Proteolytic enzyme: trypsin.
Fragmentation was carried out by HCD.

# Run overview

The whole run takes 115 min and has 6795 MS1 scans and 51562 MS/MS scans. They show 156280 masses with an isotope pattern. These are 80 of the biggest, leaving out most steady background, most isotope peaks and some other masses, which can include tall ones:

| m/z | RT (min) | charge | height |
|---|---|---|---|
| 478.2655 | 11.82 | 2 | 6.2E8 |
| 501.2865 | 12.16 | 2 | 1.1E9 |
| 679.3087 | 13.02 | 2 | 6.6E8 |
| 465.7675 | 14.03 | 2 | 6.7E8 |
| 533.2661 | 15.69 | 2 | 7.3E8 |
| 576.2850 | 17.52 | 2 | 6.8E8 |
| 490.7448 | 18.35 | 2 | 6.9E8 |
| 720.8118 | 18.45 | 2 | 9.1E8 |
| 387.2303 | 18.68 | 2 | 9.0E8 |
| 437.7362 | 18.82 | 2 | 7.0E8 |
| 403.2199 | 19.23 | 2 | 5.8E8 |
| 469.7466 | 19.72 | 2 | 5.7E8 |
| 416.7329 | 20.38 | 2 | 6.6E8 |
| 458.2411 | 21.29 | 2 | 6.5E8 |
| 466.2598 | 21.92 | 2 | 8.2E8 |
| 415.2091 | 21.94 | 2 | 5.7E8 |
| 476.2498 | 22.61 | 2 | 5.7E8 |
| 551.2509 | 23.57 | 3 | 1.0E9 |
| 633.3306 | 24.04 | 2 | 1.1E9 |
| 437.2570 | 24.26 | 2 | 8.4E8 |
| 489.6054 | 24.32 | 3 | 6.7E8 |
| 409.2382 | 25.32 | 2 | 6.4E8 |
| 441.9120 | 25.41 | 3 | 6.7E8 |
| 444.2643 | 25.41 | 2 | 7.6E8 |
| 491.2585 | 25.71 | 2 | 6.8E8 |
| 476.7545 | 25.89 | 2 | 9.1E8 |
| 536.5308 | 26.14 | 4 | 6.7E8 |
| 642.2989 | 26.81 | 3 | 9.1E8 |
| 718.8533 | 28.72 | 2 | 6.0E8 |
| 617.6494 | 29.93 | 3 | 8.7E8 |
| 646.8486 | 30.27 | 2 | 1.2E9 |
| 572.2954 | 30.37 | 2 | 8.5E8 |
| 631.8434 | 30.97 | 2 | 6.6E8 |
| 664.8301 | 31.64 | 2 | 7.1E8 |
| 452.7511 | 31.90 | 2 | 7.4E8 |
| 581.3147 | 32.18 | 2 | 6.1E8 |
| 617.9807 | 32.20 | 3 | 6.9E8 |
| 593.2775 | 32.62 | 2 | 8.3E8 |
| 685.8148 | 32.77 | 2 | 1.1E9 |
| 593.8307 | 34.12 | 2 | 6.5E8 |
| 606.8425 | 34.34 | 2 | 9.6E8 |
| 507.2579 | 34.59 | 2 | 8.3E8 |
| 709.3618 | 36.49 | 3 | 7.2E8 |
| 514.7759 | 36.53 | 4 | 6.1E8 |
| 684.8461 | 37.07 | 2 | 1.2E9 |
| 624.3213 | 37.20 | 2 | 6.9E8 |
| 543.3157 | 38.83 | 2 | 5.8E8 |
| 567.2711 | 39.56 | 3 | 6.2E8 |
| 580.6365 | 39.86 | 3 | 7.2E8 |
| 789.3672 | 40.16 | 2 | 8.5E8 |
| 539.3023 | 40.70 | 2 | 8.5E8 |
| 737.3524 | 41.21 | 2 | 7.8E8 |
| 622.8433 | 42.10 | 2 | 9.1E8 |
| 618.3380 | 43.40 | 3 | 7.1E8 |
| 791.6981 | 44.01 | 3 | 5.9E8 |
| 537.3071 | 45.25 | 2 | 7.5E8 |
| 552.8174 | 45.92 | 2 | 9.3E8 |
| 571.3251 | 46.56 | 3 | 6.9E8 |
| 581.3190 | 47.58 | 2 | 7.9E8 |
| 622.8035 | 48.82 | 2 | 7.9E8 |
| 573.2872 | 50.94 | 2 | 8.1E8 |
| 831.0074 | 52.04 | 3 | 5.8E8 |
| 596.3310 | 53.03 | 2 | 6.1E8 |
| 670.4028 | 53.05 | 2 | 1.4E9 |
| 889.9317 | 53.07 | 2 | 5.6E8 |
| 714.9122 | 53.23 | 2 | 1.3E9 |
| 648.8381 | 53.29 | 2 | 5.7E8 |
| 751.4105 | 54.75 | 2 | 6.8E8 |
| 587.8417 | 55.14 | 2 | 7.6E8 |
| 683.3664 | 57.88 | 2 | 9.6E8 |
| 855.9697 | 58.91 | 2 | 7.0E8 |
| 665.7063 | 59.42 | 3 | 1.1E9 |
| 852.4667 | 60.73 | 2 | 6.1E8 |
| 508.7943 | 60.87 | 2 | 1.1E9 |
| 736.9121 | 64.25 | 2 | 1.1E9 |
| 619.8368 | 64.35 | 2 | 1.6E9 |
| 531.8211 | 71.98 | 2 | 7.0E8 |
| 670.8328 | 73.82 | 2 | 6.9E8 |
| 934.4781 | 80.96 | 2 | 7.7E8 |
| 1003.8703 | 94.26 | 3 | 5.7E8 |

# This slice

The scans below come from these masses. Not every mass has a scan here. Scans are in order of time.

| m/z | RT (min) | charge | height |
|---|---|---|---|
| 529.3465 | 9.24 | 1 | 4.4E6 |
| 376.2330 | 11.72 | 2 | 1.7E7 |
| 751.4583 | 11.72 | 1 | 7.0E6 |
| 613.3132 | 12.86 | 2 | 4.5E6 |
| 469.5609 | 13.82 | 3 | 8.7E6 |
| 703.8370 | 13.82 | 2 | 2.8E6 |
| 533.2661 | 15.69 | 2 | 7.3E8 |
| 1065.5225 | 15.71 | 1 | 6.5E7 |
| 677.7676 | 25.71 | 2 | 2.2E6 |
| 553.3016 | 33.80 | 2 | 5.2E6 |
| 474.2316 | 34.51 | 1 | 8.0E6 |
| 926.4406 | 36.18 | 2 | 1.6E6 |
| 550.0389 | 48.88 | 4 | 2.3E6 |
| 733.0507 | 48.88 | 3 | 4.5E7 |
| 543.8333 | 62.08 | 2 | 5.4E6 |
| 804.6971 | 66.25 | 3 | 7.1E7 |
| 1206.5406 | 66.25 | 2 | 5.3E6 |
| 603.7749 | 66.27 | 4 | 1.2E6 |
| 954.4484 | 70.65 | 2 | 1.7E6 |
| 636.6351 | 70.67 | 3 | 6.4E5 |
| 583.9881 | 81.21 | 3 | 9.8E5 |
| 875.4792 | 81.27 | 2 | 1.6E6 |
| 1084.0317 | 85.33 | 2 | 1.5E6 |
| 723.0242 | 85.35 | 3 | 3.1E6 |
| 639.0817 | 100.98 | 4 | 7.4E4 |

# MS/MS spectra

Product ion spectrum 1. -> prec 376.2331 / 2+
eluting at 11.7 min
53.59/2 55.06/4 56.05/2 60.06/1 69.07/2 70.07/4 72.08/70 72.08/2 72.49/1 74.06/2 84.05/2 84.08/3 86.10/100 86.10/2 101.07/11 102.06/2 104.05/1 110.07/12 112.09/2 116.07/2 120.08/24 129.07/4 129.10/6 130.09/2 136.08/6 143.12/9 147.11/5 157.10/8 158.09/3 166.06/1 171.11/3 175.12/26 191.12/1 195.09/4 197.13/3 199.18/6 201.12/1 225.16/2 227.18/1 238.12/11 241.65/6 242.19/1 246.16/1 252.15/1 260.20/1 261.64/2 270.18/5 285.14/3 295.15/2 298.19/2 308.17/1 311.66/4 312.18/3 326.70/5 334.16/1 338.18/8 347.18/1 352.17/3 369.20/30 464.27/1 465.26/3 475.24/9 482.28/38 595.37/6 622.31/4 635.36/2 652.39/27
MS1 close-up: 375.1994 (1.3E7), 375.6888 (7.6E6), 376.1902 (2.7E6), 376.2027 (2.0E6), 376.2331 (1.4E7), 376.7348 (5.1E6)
Fragment ions: immonium L/I = 86.10, immonium V = 72.08, y4 = 482.28, y3 = 369.20, y6 = 652.39, y1 = 175.12, immonium H = 110.07, int GI-CO = 143.12, b2 = 157.10, y5 = 595.37, y4 2+ = 241.65, a2 = 129.10, int II-CO = 199.18, b3 = 270.18, y6 2+ = 326.70, int GH = 195.09, y1-NH3 = 158.09, y3-NH3 = 352.17, y4-NH3 = 465.26, int GI = 171.11, y2-NH3 = 295.15, y5 2+ = 298.19, immonium R-NH3 = 112.09, y6-NH3 = 635.36, a3 = 242.19, int IGH = 308.17, y4-H2O = 464.27, int II = 227.18
Putative IDs: {"VGIIGHR": "99%"}

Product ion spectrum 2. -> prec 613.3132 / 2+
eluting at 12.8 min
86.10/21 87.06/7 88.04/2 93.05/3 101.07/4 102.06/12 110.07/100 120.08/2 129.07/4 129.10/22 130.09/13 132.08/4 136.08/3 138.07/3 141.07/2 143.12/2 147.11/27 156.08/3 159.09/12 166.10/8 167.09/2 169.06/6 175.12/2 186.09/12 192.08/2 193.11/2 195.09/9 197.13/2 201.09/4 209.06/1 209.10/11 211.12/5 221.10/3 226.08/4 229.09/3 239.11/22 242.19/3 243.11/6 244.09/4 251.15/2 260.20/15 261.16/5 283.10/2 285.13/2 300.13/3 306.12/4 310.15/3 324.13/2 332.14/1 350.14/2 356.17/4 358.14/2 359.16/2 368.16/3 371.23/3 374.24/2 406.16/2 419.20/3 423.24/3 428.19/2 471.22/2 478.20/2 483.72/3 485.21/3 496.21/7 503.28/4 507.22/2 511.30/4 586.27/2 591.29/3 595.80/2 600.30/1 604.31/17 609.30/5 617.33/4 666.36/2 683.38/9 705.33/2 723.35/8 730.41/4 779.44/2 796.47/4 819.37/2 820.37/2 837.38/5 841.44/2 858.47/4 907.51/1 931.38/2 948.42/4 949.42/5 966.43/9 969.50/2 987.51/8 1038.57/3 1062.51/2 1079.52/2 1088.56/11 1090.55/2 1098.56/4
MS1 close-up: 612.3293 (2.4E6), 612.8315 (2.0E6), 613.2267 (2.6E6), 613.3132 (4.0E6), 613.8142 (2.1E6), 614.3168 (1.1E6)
Fragment ions: immonium H = 110.07, y1 = 147.11, b2 = 239.11, y1-H2O = 129.10, immonium L/I = 86.10, parent-H2O 2+ = 604.31, y2 = 260.20, y1-NH3 = 130.09, immonium E = 102.06, y9 = 1088.56, b8 = 966.43, b6 = 723.35, y8 = 987.51, immonium N = 87.06, b4 = 496.21, b7 = 837.38, b5 = 609.30, b8-H2O M+1 = 949.42, a2 = 211.12, b8-H2O = 948.42, int NE-H2O = 226.08, immonium Q = 101.07, y5 = 617.33, y7 = 858.47, int NE = 244.09, y6 = 730.41, y4 = 503.28, y3-H2O = 371.23, y2-H2O = 242.19, b7 2+ = 419.20, b2-H2O = 221.10, b8 2+ = 483.72, int NN = 229.09, b3 = 368.16, b5-H2O = 591.29, b6-H2O = 705.33, int TEQ = 359.16, int LNNE = 471.22, b7-NH3 = 820.37, b3-H2O = 350.14, y7-NH3 = 841.44, int NNE = 358.14, b9 = 1079.52, b7-H2O = 819.37, y8-H2O = 969.50, b4-H2O = 478.20, y5-NH3 = 600.30
Putative IDs: {"HTEQLNNELK": "99%"}

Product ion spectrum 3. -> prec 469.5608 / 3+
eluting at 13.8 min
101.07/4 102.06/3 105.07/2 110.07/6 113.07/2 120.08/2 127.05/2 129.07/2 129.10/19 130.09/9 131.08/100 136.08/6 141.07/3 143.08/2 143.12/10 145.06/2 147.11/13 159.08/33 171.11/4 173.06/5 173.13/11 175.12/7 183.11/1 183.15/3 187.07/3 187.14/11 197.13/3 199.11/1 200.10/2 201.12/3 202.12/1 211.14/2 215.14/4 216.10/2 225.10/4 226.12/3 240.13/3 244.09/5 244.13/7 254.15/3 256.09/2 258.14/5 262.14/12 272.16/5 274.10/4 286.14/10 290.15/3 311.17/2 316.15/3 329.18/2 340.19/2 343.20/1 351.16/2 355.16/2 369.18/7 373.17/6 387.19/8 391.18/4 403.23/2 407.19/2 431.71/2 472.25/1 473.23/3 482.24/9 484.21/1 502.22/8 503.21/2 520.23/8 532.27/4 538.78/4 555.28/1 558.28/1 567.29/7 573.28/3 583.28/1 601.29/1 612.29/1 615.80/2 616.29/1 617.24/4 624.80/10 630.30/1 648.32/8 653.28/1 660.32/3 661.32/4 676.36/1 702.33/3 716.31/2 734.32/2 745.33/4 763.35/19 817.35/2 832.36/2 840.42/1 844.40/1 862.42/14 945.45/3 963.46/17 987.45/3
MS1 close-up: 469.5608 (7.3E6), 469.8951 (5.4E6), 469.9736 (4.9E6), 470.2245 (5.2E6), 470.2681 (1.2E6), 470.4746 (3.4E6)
Fragment ions: a2 = 131.08, b2 = 159.08, y1-H2O = 129.10, y6 = 763.35, y8 = 963.46, y7 = 862.42, y1 = 147.11, y2 = 262.14, int TV-CO = 173.13, int LT-CO = 187.14, int DGL = 286.14, int GL-CO = 143.12, y11 2+ = 624.80, y1-NH3 = 130.09, y8 2+ = 482.24, y4 = 520.23, y4-H2O = 502.22, y5 = 648.32, int KEE = 387.19, y10 2+ = 567.29, int KEE-H2O = 369.18, y2-H2O = 244.13, y3-H2O = 373.17, int ADG = 244.09, int DG = 173.06, int KE = 258.14, int GLT = 272.16, y3 = 391.18, y6-H2O = 745.33, int GL = 171.11, int LT = 215.14, y9 2+ = 538.78, b3 = 274.10, int KE-H2O = 240.13, int TV = 201.12, int AD = 187.07, y12 2+ = 660.32, int LT-H2O = 197.13, b2-H2O = 141.07, y8-H2O = 945.45, immonium E = 102.06, int GLT-H2O = 254.15, y8-H2O 2+ = 473.23, y5-NH3 2+ = 316.15, b3-H2O = 256.09, y7 2+ = 431.71, y11-H2O 2+ = 615.80, int DG-CO = 145.06, y10-H2O 2+ = 558.28, y5-H2O = 630.30, int TV-H2O = 183.11, int VDK = 343.20, y11-NH3 2+ = 616.29, y7-H2O = 844.40
Putative IDs: {"SADGLTVDKEEDK": "99%"}

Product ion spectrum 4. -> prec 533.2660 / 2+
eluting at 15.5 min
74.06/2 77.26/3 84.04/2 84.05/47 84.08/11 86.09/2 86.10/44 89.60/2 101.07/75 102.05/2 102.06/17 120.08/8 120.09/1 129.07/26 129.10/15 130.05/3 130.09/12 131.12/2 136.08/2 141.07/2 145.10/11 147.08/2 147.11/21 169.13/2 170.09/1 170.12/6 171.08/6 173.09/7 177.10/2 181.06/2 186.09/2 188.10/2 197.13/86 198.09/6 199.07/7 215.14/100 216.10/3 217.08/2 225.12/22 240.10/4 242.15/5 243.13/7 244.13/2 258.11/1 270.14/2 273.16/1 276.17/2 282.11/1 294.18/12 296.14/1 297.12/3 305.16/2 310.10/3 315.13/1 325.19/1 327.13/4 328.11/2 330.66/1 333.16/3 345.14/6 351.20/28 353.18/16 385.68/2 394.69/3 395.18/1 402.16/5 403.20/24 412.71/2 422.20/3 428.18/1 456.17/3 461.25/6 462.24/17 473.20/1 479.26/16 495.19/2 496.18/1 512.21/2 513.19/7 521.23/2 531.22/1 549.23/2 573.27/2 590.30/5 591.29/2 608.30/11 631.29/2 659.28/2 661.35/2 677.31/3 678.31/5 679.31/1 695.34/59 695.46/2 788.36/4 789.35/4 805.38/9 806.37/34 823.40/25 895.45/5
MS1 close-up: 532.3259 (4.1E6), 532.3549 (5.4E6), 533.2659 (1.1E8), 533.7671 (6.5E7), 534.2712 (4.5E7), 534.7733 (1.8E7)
Fragment ions: a2 = 215.14, immonium Q = 101.07, y6 = 695.34, immonium E-H2O = 84.05, immonium L/I = 86.10, y7-NH3 = 806.37, y3 = 351.20, y7 = 823.40, y7-H2O 2+ = 403.20, b2-H2O = 225.12, y1 = 147.11, y4-NH3 = 462.24, a1 = 102.06, b3-H2O = 353.18, y4 = 479.26, y1-H2O = 129.10, y2 = 294.18, y1-NH3 = 130.09, y5 = 608.30, immonium K-NH3 = 84.08, y7-H2O = 805.38, immonium F = 120.08, int SE-H2O = 199.07, b2 = 243.13, int QSE = 345.14, int QS-H2O = 198.09, y4-H2O = 461.25, y5-H2O = 590.30, int IQ = 242.15, int SEQG = 402.16, y6-NH3 = 678.31, int QSE-H2O = 327.13, int EQ-H2O = 240.10, int QS = 216.10, int QGF = 333.16, int EQG-H2O = 297.12, int SE = 217.08, y2-H2O = 276.17, int QG = 186.09, int QS-CO = 188.10, int EQ = 258.11, y5-NH3 2+ = 296.14, int EQG = 315.13, int QSEQ = 473.20
Putative IDs: {"EIQSEQGFK": "99%"}

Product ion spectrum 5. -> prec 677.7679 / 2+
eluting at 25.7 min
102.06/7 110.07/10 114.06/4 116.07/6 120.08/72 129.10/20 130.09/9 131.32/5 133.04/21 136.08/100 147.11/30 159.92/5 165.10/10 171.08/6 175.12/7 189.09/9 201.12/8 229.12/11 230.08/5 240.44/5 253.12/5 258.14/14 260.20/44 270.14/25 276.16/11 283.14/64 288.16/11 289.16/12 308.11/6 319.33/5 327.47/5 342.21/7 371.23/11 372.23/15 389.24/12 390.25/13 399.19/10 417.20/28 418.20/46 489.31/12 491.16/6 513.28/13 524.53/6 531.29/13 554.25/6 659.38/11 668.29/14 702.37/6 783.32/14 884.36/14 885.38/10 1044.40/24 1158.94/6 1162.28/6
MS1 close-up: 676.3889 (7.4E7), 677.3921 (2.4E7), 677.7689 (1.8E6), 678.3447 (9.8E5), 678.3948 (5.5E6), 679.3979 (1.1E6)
Fragment ions: immonium Y = 136.08, immonium F = 120.08, a2 = 283.14, y1 = 147.11, y8 = 1044.40, immonium C(cam) = 133.04, y1-H2O = 129.10, y6 = 783.32, y7 = 884.36, y2-H2O = 258.14, y5 = 668.29, y2 = 276.16, y1-NH3 = 130.09, immonium E = 102.06, y4 = 554.25, int FC[Carbamidomethyl] = 308.11, int DN = 230.08
Putative IDs: {"YFC[Carbamidomethyl]TDNYDEK": "99%"}

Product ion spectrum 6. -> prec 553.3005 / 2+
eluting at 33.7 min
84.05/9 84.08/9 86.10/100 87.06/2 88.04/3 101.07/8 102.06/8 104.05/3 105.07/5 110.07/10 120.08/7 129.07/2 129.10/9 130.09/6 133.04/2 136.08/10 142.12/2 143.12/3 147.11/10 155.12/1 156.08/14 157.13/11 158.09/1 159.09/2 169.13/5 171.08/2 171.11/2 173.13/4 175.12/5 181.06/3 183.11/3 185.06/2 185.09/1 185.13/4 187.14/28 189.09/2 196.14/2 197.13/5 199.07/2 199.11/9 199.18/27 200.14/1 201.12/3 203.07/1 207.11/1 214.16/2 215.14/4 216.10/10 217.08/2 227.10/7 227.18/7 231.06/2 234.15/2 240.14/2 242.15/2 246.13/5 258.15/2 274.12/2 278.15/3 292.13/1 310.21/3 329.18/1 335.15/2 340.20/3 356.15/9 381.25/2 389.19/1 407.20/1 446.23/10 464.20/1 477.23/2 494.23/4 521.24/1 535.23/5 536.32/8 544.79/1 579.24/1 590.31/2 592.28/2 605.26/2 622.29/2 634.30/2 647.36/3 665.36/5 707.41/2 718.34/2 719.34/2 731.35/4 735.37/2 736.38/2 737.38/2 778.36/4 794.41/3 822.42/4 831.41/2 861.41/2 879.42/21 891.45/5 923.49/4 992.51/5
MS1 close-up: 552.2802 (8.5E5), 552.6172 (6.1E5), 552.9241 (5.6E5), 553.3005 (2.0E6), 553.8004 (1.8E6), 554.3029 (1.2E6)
Fragment ions: immonium L/I = 86.10, a2 = 199.18, y8 = 879.42, y1 = 147.11, y1-H2O = 129.10, immonium E-H2O = 84.05, immonium K-NH3 = 84.08, immonium Q = 101.07, immonium E = 102.06, b2 = 227.18, y1-NH3 = 130.09, y9 = 992.51, y4 = 494.23, immonium M = 104.05, y2 = 278.15, y5 = 622.29, int LGS = 258.15, int LGS-H2O = 240.14, y6 = 735.37, y8-H2O = 861.41, y5-NH3 = 605.26, parent-NH3 2+ = 544.79, y3-H2O = 389.19, int SLQ = 329.18, y3 = 407.20
Putative IDs: {"ILGSLQSEMK": "99%"}

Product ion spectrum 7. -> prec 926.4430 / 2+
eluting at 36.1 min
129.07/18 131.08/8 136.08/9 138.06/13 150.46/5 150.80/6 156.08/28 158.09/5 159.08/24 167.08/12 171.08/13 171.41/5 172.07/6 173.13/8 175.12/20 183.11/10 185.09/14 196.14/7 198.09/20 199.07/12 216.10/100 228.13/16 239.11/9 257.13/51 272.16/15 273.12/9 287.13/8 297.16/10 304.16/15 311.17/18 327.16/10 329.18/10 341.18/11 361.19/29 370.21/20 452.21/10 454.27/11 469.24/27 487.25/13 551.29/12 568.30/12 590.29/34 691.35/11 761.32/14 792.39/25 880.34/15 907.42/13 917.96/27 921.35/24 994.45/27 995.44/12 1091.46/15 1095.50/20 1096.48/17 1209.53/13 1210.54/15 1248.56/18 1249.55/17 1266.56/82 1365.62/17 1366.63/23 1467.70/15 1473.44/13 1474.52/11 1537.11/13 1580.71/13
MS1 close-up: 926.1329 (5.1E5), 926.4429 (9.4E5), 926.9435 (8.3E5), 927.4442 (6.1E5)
Fragment ions: int NT = 216.10, y12 = 1266.56, y2 = 257.13, y5 = 590.29, y1 = 156.08, b5-H2O = 469.24, y9 = 994.45, y7 = 792.39, b2 = 159.08, y3 = 370.21, int NT-H2O = 198.09, y10 = 1095.50, y12-H2O = 1248.56, int LNT-H2O = 311.17, y12-NH3 = 1249.55, y13 = 1365.62, int LN = 228.13, y11 M+1 = 1210.54, b3 = 272.16, y11 = 1209.53, y8 = 907.42, y15 = 1580.71, b5 = 487.25, b6-H2O = 568.30, y6 = 691.35, int LNT = 329.18, y2-H2O = 239.11, immonium Y = 136.08, a2 = 131.08, int GN = 172.07
Putative IDs: {"SALNTVGNTSDTTGYITH": "99%"}

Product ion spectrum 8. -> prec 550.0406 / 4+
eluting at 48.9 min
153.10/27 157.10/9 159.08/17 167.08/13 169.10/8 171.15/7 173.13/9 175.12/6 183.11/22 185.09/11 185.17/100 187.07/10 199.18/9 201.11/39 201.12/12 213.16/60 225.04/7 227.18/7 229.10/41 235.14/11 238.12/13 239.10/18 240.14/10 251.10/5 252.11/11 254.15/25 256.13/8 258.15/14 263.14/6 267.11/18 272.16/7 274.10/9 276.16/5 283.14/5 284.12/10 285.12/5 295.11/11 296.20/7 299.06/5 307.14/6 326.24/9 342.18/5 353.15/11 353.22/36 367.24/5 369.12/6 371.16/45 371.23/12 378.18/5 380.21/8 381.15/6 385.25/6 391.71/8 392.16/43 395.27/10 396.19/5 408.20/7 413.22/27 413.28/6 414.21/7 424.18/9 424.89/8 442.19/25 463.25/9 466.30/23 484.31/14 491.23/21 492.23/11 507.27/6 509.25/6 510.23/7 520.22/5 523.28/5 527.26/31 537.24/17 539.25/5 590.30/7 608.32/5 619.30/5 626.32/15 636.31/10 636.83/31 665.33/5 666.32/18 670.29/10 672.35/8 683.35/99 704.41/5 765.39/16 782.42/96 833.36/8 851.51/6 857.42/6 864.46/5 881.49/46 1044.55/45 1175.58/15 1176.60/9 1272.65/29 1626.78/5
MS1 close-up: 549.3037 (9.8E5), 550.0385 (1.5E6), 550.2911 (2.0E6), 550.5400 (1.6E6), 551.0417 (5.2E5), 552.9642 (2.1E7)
Fragment ions: a2 = 185.17, y6 = 683.35, y7 = 782.42, b2 = 213.16, y8 = 881.49, y9 = 1044.55, int PSAD = 371.16, int PMY = 392.16, int PM = 229.10, int PM-CO = 201.11, y4 = 527.26, y11 2+ = 636.83, y11 = 1272.65, y3 = 413.22, int ISA-H2O = 254.15, int PSADA = 442.19, b5-H2O = 466.30, int IS-H2O = 183.11, int PMYV = 491.23, y6-NH3 = 666.32, int SA = 159.08, y10 = 1175.58, y5 = 626.32, b5 = 484.31, y2-H2O = 258.15, int SAP-H2O = 238.12, int PS-H2O = 167.08, int IS = 201.12, int MY = 295.11, int NH = 252.11, int PS = 185.09, int YV-CO = 235.14, int AD = 187.07, int DAP = 284.12, b4-H2O = 395.27, int II-CO = 199.18, int IS-CO = 173.13, int VG = 157.10, b3 = 326.24, int SAD = 274.10, y12 2+ = 672.35, y7 2+ = 391.71, y11 3+ = 424.89, int SAP = 256.13, int AP = 169.10, int PMYVV = 590.30, int ISA = 272.16, y4-NH3 = 510.23, int II = 227.18, int GVNH = 408.20, int YV = 263.14, b4 = 413.28, y4-H2O = 509.25, int NHE = 381.15, int IISA = 385.25, y16 2+ = 857.42, y3-NH3 = 396.19, y6-H2O = 665.33, y2 = 276.16, y6 2+ = 342.18, y8-NH3 = 864.46, int PSADAP = 539.25, y5-H2O = 608.32
Putative IDs: {"VIISAPSADAPMYVVGVNHEK": "99%"}

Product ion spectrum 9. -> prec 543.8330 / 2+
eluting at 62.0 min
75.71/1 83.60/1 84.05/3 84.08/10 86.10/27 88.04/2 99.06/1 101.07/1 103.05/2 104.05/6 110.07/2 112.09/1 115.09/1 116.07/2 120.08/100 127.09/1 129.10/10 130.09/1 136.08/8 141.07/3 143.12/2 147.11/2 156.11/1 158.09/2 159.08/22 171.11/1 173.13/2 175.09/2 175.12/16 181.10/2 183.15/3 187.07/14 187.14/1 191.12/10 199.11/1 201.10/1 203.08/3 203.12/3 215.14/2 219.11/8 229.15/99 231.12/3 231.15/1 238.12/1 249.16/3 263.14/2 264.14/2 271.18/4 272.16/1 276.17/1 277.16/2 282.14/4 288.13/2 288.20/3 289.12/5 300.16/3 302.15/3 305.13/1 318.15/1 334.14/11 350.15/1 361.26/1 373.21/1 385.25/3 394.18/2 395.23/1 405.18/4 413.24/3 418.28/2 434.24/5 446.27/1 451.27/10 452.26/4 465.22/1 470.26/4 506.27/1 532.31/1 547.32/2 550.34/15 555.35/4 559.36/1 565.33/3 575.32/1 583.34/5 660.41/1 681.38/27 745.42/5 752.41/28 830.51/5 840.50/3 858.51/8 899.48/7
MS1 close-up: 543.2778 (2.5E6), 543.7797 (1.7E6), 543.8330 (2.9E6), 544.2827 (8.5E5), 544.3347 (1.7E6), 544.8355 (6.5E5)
Fragment ions: -
Putative IDs: no peptide assigned

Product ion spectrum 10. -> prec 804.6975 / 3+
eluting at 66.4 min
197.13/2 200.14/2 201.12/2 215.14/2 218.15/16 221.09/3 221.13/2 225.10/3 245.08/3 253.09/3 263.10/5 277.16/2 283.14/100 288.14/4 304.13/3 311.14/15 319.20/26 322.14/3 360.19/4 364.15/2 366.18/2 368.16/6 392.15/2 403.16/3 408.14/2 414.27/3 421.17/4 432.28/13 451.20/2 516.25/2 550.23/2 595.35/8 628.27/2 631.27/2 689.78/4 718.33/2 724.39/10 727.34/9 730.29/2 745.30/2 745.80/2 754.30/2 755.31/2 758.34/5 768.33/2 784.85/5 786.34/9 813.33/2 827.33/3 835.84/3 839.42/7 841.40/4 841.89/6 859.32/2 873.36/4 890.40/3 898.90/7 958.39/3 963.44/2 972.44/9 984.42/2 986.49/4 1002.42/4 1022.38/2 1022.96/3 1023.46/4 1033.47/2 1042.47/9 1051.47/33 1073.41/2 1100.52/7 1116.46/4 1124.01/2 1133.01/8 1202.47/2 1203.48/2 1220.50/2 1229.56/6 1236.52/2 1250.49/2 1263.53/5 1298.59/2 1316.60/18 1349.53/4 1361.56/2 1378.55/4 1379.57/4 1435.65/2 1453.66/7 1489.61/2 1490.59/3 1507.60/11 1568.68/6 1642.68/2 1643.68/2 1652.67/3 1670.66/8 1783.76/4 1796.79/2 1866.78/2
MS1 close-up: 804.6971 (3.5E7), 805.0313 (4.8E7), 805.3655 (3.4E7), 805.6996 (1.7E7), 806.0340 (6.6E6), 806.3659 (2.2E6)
Fragment ions: a2 = 283.14, y18 2+ = 1051.47, y3 = 319.20, y11 = 1316.60, y2 = 218.15, b2 = 311.14, y4 = 432.28, y6 = 724.39, y18-H2O 2+ = 1042.47, y16 2+ = 972.44, y12 2+ = 727.34, y5 = 595.35, y19 2+ = 1133.01, y12 = 1453.66, y15 2+ = 898.90, y7 = 839.42, y9 = 1100.52, b3 = 368.16, y13 = 1568.68, y10 = 1229.56, y13 2+ = 784.85, int FD = 263.10, y17 2+ M+1 = 1023.46, int GTFD = 421.17, y8 = 986.49, int DH = 253.09, y17 2+ = 1022.96, int YGT = 322.14, b14-H2O 2+ = 835.84, int HS = 225.10, int YGT-H2O = 304.13, int YG = 221.09, int DE = 245.08, y4-H2O = 414.27, y15-NH3 2+ = 890.40, int TFD = 364.15, y2-H2O = 200.14, y19-H2O 2+ = 1124.01, int FDE = 392.15, y11-H2O = 1298.59, y12-H2O 2+ = 718.33, y16-H2O 2+ = 963.44, int LDH = 366.18, y12-H2O = 1435.65, int DEY = 408.14, int YL = 277.16, int LT-H2O = 197.13, int LT = 215.14, y2-NH3 = 201.12, y15 = 1796.79, b4-H2O = 451.20
Putative IDs: {"FYGTFDLDHSENFDEYLTAK": "99%"}

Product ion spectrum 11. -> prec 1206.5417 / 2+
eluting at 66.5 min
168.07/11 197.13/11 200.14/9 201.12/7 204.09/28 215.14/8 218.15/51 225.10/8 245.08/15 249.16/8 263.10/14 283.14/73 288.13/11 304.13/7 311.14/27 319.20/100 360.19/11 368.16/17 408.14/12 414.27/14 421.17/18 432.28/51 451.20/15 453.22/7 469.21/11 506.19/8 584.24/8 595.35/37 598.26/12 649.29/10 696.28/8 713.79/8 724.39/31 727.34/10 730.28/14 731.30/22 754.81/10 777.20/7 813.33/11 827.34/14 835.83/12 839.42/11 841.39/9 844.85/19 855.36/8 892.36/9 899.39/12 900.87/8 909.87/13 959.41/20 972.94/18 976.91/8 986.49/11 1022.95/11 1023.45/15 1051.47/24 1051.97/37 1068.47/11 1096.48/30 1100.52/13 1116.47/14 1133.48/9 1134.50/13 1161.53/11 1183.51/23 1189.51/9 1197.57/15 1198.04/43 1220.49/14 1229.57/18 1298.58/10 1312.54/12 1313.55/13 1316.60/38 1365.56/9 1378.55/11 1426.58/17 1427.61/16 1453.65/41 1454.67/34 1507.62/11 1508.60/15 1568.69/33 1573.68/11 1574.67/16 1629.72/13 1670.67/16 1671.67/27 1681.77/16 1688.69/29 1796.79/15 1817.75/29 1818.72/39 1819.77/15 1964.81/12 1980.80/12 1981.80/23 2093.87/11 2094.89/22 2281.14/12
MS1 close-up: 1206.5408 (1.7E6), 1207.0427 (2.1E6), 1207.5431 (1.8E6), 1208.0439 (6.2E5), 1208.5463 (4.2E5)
Same neutral mass as scan 10, at another charge and at about the same time. The peaks in common include scan 10's y10, y11, y12, y12 2+, y13, y15, y17 2+ and y18 2+.
Fragment ions: y3 = 319.20, a2 = 283.14, y2 = 218.15, y4 = 432.28, parent-NH3 2+ = 1198.04, y12 = 1453.65, y11 = 1316.60, y5 = 595.35, y18 2+ M+1 = 1051.97, y13 = 1568.69, y6 = 724.39, b9 = 1096.48, b15 = 1817.75, b14 = 1688.69, b14-NH3 = 1671.67, b2 = 311.14, y18 2+ = 1051.47, b16 M+1 = 1981.80, b10 = 1183.51, b6 = 731.30, b17 M+1 = 2094.89, b8 = 959.41, b14 2+ = 844.85, int GTFD = 421.17, y10 = 1229.57, b3 = 368.16, b12 = 1426.58, b14-H2O = 1670.67, y14 = 1681.77, y17 2+ M+1 = 1023.45, b4-H2O = 451.20, y15 = 1796.79, int DE = 245.08, int FD = 263.10, y4-H2O = 414.27, b11 M+1 = 1313.55, y9 = 1100.52, b16 = 1980.80, int DEY = 408.14, b11 = 1312.54, b5-H2O = 598.26, b14-H2O 2+ = 835.83, y7 = 839.42, b13 = 1573.68, b17 = 2093.87, b4 = 469.21, int LT-H2O = 197.13, y17 2+ = 1022.95, y8 = 986.49, a9 = 1068.47, y12 2+ = 727.34, y11-H2O = 1298.58, y14 2+ = 841.39, b19 2+ = 1133.48, y2-H2O = 200.14, b15-NH3 2+ = 900.87, b12 2+ = 713.79, int HS = 225.10, int LT = 215.14, int ENFD = 506.19, y2-NH3 = 201.12
Putative IDs: {"FYGTFDLDHSENFDEYLTAK": "99%"}

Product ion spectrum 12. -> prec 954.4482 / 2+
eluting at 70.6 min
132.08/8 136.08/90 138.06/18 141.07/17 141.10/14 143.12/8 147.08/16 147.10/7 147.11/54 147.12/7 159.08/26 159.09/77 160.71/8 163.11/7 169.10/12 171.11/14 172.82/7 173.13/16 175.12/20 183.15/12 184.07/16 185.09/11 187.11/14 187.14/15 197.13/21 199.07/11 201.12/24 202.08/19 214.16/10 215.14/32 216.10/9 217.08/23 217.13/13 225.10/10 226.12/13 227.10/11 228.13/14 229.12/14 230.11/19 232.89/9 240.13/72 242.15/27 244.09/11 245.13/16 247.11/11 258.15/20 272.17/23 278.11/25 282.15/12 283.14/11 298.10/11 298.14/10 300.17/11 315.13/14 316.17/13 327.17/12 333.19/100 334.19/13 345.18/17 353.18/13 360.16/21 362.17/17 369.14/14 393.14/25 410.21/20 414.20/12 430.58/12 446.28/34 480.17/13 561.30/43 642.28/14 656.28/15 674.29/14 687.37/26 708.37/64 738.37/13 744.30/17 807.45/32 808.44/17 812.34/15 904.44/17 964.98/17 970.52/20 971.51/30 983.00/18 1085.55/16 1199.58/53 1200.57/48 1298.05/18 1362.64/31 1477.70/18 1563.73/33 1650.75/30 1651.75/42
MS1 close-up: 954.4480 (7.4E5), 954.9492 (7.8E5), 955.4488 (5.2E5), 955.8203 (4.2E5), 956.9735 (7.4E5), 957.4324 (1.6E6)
Fragment ions: y2 = 333.19, immonium Y = 136.08, immonium W = 159.09, b3-H2O = 240.13, y5 = 708.37, y1 = 147.11, y9 = 1199.58, y4 = 561.30, y13 M+1 = 1651.75, y3 = 446.28, y12 = 1563.73, y6 = 807.45, y10 = 1362.64, y13 = 1650.75, b2 = 159.08, int NYD = 393.14, int NY = 278.11, int TV = 201.12, b3 = 258.15, y7 = 970.52, int SN = 202.08, b4 = 345.18, b2-H2O = 141.07, int VFD = 362.17, int TV-CO = 173.13, int SN-H2O = 184.07, int VS = 187.11, int DI = 229.12, y2-NH3 = 316.17, b5-H2O = 414.20, int VS-H2O = 169.10, b4-H2O = 327.17, int IW = 300.17
Putative IDs: {"GTVSSNYDNYVFDIWK": "99%"}

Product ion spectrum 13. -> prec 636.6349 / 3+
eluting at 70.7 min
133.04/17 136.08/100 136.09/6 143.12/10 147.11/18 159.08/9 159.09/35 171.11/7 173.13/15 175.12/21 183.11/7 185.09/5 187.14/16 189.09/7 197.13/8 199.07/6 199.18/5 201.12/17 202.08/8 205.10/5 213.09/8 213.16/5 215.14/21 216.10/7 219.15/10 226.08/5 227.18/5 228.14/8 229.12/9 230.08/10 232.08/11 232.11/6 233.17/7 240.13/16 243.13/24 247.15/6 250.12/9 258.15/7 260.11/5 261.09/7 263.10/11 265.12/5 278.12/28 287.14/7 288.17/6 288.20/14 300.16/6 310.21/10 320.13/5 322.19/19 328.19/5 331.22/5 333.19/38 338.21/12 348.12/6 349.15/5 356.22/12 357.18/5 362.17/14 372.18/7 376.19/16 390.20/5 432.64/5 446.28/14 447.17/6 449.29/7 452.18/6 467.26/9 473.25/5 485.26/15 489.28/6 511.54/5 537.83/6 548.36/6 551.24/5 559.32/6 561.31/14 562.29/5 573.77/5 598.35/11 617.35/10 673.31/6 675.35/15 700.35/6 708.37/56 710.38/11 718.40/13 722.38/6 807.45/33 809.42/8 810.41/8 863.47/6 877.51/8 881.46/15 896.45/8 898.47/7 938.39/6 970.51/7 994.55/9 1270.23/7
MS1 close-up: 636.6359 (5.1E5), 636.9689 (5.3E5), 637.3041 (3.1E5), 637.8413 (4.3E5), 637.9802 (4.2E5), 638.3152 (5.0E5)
The same neutral mass as scan 12, at another charge and at about the same time. The peaks in common include scan 12's b3, y1, y2, y3, y4, y5, y6 and y7.
Fragment ions: immonium Y = 136.08, y5 = 708.37, y2 = 333.19, immonium W = 159.09, y6 = 807.45, y1 = 147.11, b3-H2O = 240.13, int FDI = 376.19, y3 = 446.28, int VFD = 362.17, y4 = 561.31, b2 = 159.08, b3 = 258.15, y7 = 970.51, b9 = 938.39, int SSNY = 452.18, y10-NH3 2+ = 673.31
Putative IDs: {"GTVSSNYDNYVFDIWK": "99%"}
Further peaks fit a co-eluting peptide: HVLVVLTDMSSYAEALR [z=3] - y1 = 175.12, y2 = 288.20, b4 = 449.29, b5 = 548.36, y5 = 559.32, y6 = 722.38, y7 = 809.42, y8 = 896.45

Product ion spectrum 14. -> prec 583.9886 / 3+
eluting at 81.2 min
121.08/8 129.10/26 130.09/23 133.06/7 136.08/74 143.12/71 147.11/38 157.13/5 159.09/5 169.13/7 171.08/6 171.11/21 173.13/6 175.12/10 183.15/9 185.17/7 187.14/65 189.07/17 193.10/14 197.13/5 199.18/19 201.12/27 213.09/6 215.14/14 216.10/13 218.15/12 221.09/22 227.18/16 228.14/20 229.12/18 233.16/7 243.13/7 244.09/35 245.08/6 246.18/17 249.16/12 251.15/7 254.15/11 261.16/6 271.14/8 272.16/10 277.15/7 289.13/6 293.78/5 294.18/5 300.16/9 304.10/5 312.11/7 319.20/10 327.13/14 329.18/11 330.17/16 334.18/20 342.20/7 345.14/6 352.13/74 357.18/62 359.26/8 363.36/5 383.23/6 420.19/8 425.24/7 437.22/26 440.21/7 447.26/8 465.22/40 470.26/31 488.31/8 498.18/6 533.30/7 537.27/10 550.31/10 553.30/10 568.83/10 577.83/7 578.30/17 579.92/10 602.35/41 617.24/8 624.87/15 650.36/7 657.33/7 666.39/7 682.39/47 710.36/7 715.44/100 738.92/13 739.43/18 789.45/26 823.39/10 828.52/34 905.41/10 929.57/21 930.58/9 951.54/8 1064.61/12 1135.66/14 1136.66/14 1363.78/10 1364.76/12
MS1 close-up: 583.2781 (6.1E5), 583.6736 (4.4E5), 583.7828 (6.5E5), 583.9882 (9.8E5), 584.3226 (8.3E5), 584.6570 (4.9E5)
Fragment ions: y6 = 715.44, immonium Y = 136.08, b3 = 352.13, int IDQ = 357.18, y5 = 602.35, b4 = 465.22, y1 = 147.11, y7 = 828.52, int LIDQ = 470.26, y1-H2O = 129.10, a4 = 437.22, y1-NH3 = 130.09, y8 = 929.57, int GYL = 334.18, y2 = 246.18, b2 = 189.07, b5 = 578.30, int DQT-H2O = 327.13, a5 = 550.31, b8-NH3 = 905.41, int GYLI = 447.26, y3 = 359.26, y4 = 488.31, y10-H2O 2+ = 577.83, int LID = 342.20, int DQT = 345.14
Putative IDs: {"MGYLIDQTILNELVK": "99%"}

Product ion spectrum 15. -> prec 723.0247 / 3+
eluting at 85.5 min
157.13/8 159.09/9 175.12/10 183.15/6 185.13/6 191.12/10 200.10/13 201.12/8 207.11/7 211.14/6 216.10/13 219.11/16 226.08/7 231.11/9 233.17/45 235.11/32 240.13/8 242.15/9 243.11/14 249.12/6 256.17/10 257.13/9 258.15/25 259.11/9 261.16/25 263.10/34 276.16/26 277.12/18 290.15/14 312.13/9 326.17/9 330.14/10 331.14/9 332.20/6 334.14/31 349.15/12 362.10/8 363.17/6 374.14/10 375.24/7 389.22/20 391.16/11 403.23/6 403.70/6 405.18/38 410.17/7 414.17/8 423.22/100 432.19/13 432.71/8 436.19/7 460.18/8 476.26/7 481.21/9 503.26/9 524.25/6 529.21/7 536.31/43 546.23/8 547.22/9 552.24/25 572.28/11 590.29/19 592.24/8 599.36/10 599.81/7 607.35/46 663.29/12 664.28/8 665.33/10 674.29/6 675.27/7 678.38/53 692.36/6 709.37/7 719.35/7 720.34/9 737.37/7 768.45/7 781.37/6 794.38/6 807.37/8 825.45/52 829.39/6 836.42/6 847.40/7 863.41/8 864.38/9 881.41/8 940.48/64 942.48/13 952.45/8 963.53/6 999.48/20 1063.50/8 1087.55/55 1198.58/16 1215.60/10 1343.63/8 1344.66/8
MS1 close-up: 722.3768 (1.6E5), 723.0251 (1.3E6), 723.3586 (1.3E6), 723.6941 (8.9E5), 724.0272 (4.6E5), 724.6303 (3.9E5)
Fragment ions: y3 = 423.22, y8 = 940.48, y9 = 1087.55, y6 = 678.38, y7 = 825.45, y5 = 607.35, a2 = 233.17, y4 = 536.31, int DFAA = 405.18, int FD = 263.10, int SF = 235.11, int DFA = 334.14, y2 = 276.16, b2 = 261.16, y2-H2O = 258.15, b3 = 389.22, b5 = 590.29, int FE = 277.12, int FA = 219.11, y10-NH3 = 1198.58, int FAA = 290.15, int QN = 243.11, int SGA = 216.10, int AQ = 200.10, int NSF = 349.15, int QFD = 391.16, b5-H2O = 572.28, int AAI = 256.17, int QNS = 330.14, y10 = 1215.60, int FA-CO = 191.12, b6-NH3 = 720.34, int FDFA = 481.21, b4 = 503.26, int FE-H2O = 259.11, int LQ = 242.15, int GAQ = 257.13, int NSF-H2O = 331.14, b8-NH3 = 864.38, int QNS-H2O = 312.13, b10-NH3 = 1063.50, int AI-CO = 157.13, b8 = 881.41, b7-NH3 = 807.37, b9 = 952.45, b8-H2O = 863.41, b6 = 737.37, int FDF = 410.17, b6-H2O = 719.35, a6 = 709.37, int SF-CO = 207.11, int NSFS = 436.19, int FE-CO = 249.12, int FAAI = 403.23, int AIF = 332.20, int AI = 185.13
Putative IDs: {"FLQNSFSGAQFDFAAIFEK": "99%"}

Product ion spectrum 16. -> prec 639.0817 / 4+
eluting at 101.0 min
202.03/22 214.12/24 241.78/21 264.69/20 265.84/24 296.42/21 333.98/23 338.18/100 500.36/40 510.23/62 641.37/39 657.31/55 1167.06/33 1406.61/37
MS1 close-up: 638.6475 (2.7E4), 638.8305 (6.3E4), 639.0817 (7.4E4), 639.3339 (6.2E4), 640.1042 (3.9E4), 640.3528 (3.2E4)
Fragment ions: y2 = 338.18, y4 = 510.23, y5 = 657.31, b6 = 641.37, b2 = 214.12
Putative IDs: {"VNISNLAPTVISSDLEELFGDYR with an M+1 precursor": "60%"}

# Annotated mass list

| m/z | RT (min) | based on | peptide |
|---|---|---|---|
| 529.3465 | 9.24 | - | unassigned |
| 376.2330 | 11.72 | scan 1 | VGIIGHR |
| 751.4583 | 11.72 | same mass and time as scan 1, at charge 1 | VGIIGHR |
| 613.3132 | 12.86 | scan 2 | HTEQLNNELK |
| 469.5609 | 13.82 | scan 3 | SADGLTVDKEEDK |
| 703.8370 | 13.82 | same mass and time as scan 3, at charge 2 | SADGLTVDKEEDK |
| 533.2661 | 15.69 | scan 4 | EIQSEQGFK |
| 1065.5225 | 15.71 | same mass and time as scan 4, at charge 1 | EIQSEQGFK |
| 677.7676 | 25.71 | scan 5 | YFC[Carbamidomethyl]TDNYDEK |
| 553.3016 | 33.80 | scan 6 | ILGSLQSEMK |
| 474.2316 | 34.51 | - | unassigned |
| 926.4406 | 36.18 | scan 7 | SALNTVGNTSDTTGYITH |
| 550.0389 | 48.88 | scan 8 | VIISAPSADAPMYVVGVNHEK |
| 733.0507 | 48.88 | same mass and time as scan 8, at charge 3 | VIISAPSADAPMYVVGVNHEK |
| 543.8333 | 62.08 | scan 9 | unassigned |
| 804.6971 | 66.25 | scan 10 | FYGTFDLDHSENFDEYLTAK |
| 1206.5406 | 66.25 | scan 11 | FYGTFDLDHSENFDEYLTAK |
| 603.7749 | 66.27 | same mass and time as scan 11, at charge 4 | FYGTFDLDHSENFDEYLTAK |
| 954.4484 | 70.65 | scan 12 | GTVSSNYDNYVFDIWK |
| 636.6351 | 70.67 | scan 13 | GTVSSNYDNYVFDIWK |
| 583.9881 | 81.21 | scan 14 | MGYLIDQTILNELVK |
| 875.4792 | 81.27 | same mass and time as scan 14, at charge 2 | MGYLIDQTILNELVK |
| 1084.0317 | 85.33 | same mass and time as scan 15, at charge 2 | FLQNSFSGAQFDFAAIFEK |
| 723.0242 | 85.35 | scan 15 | FLQNSFSGAQFDFAAIFEK |
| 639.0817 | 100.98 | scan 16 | VNISNLAPTVISSDLEELFGDYR with an M+1 precursor (uncertain) |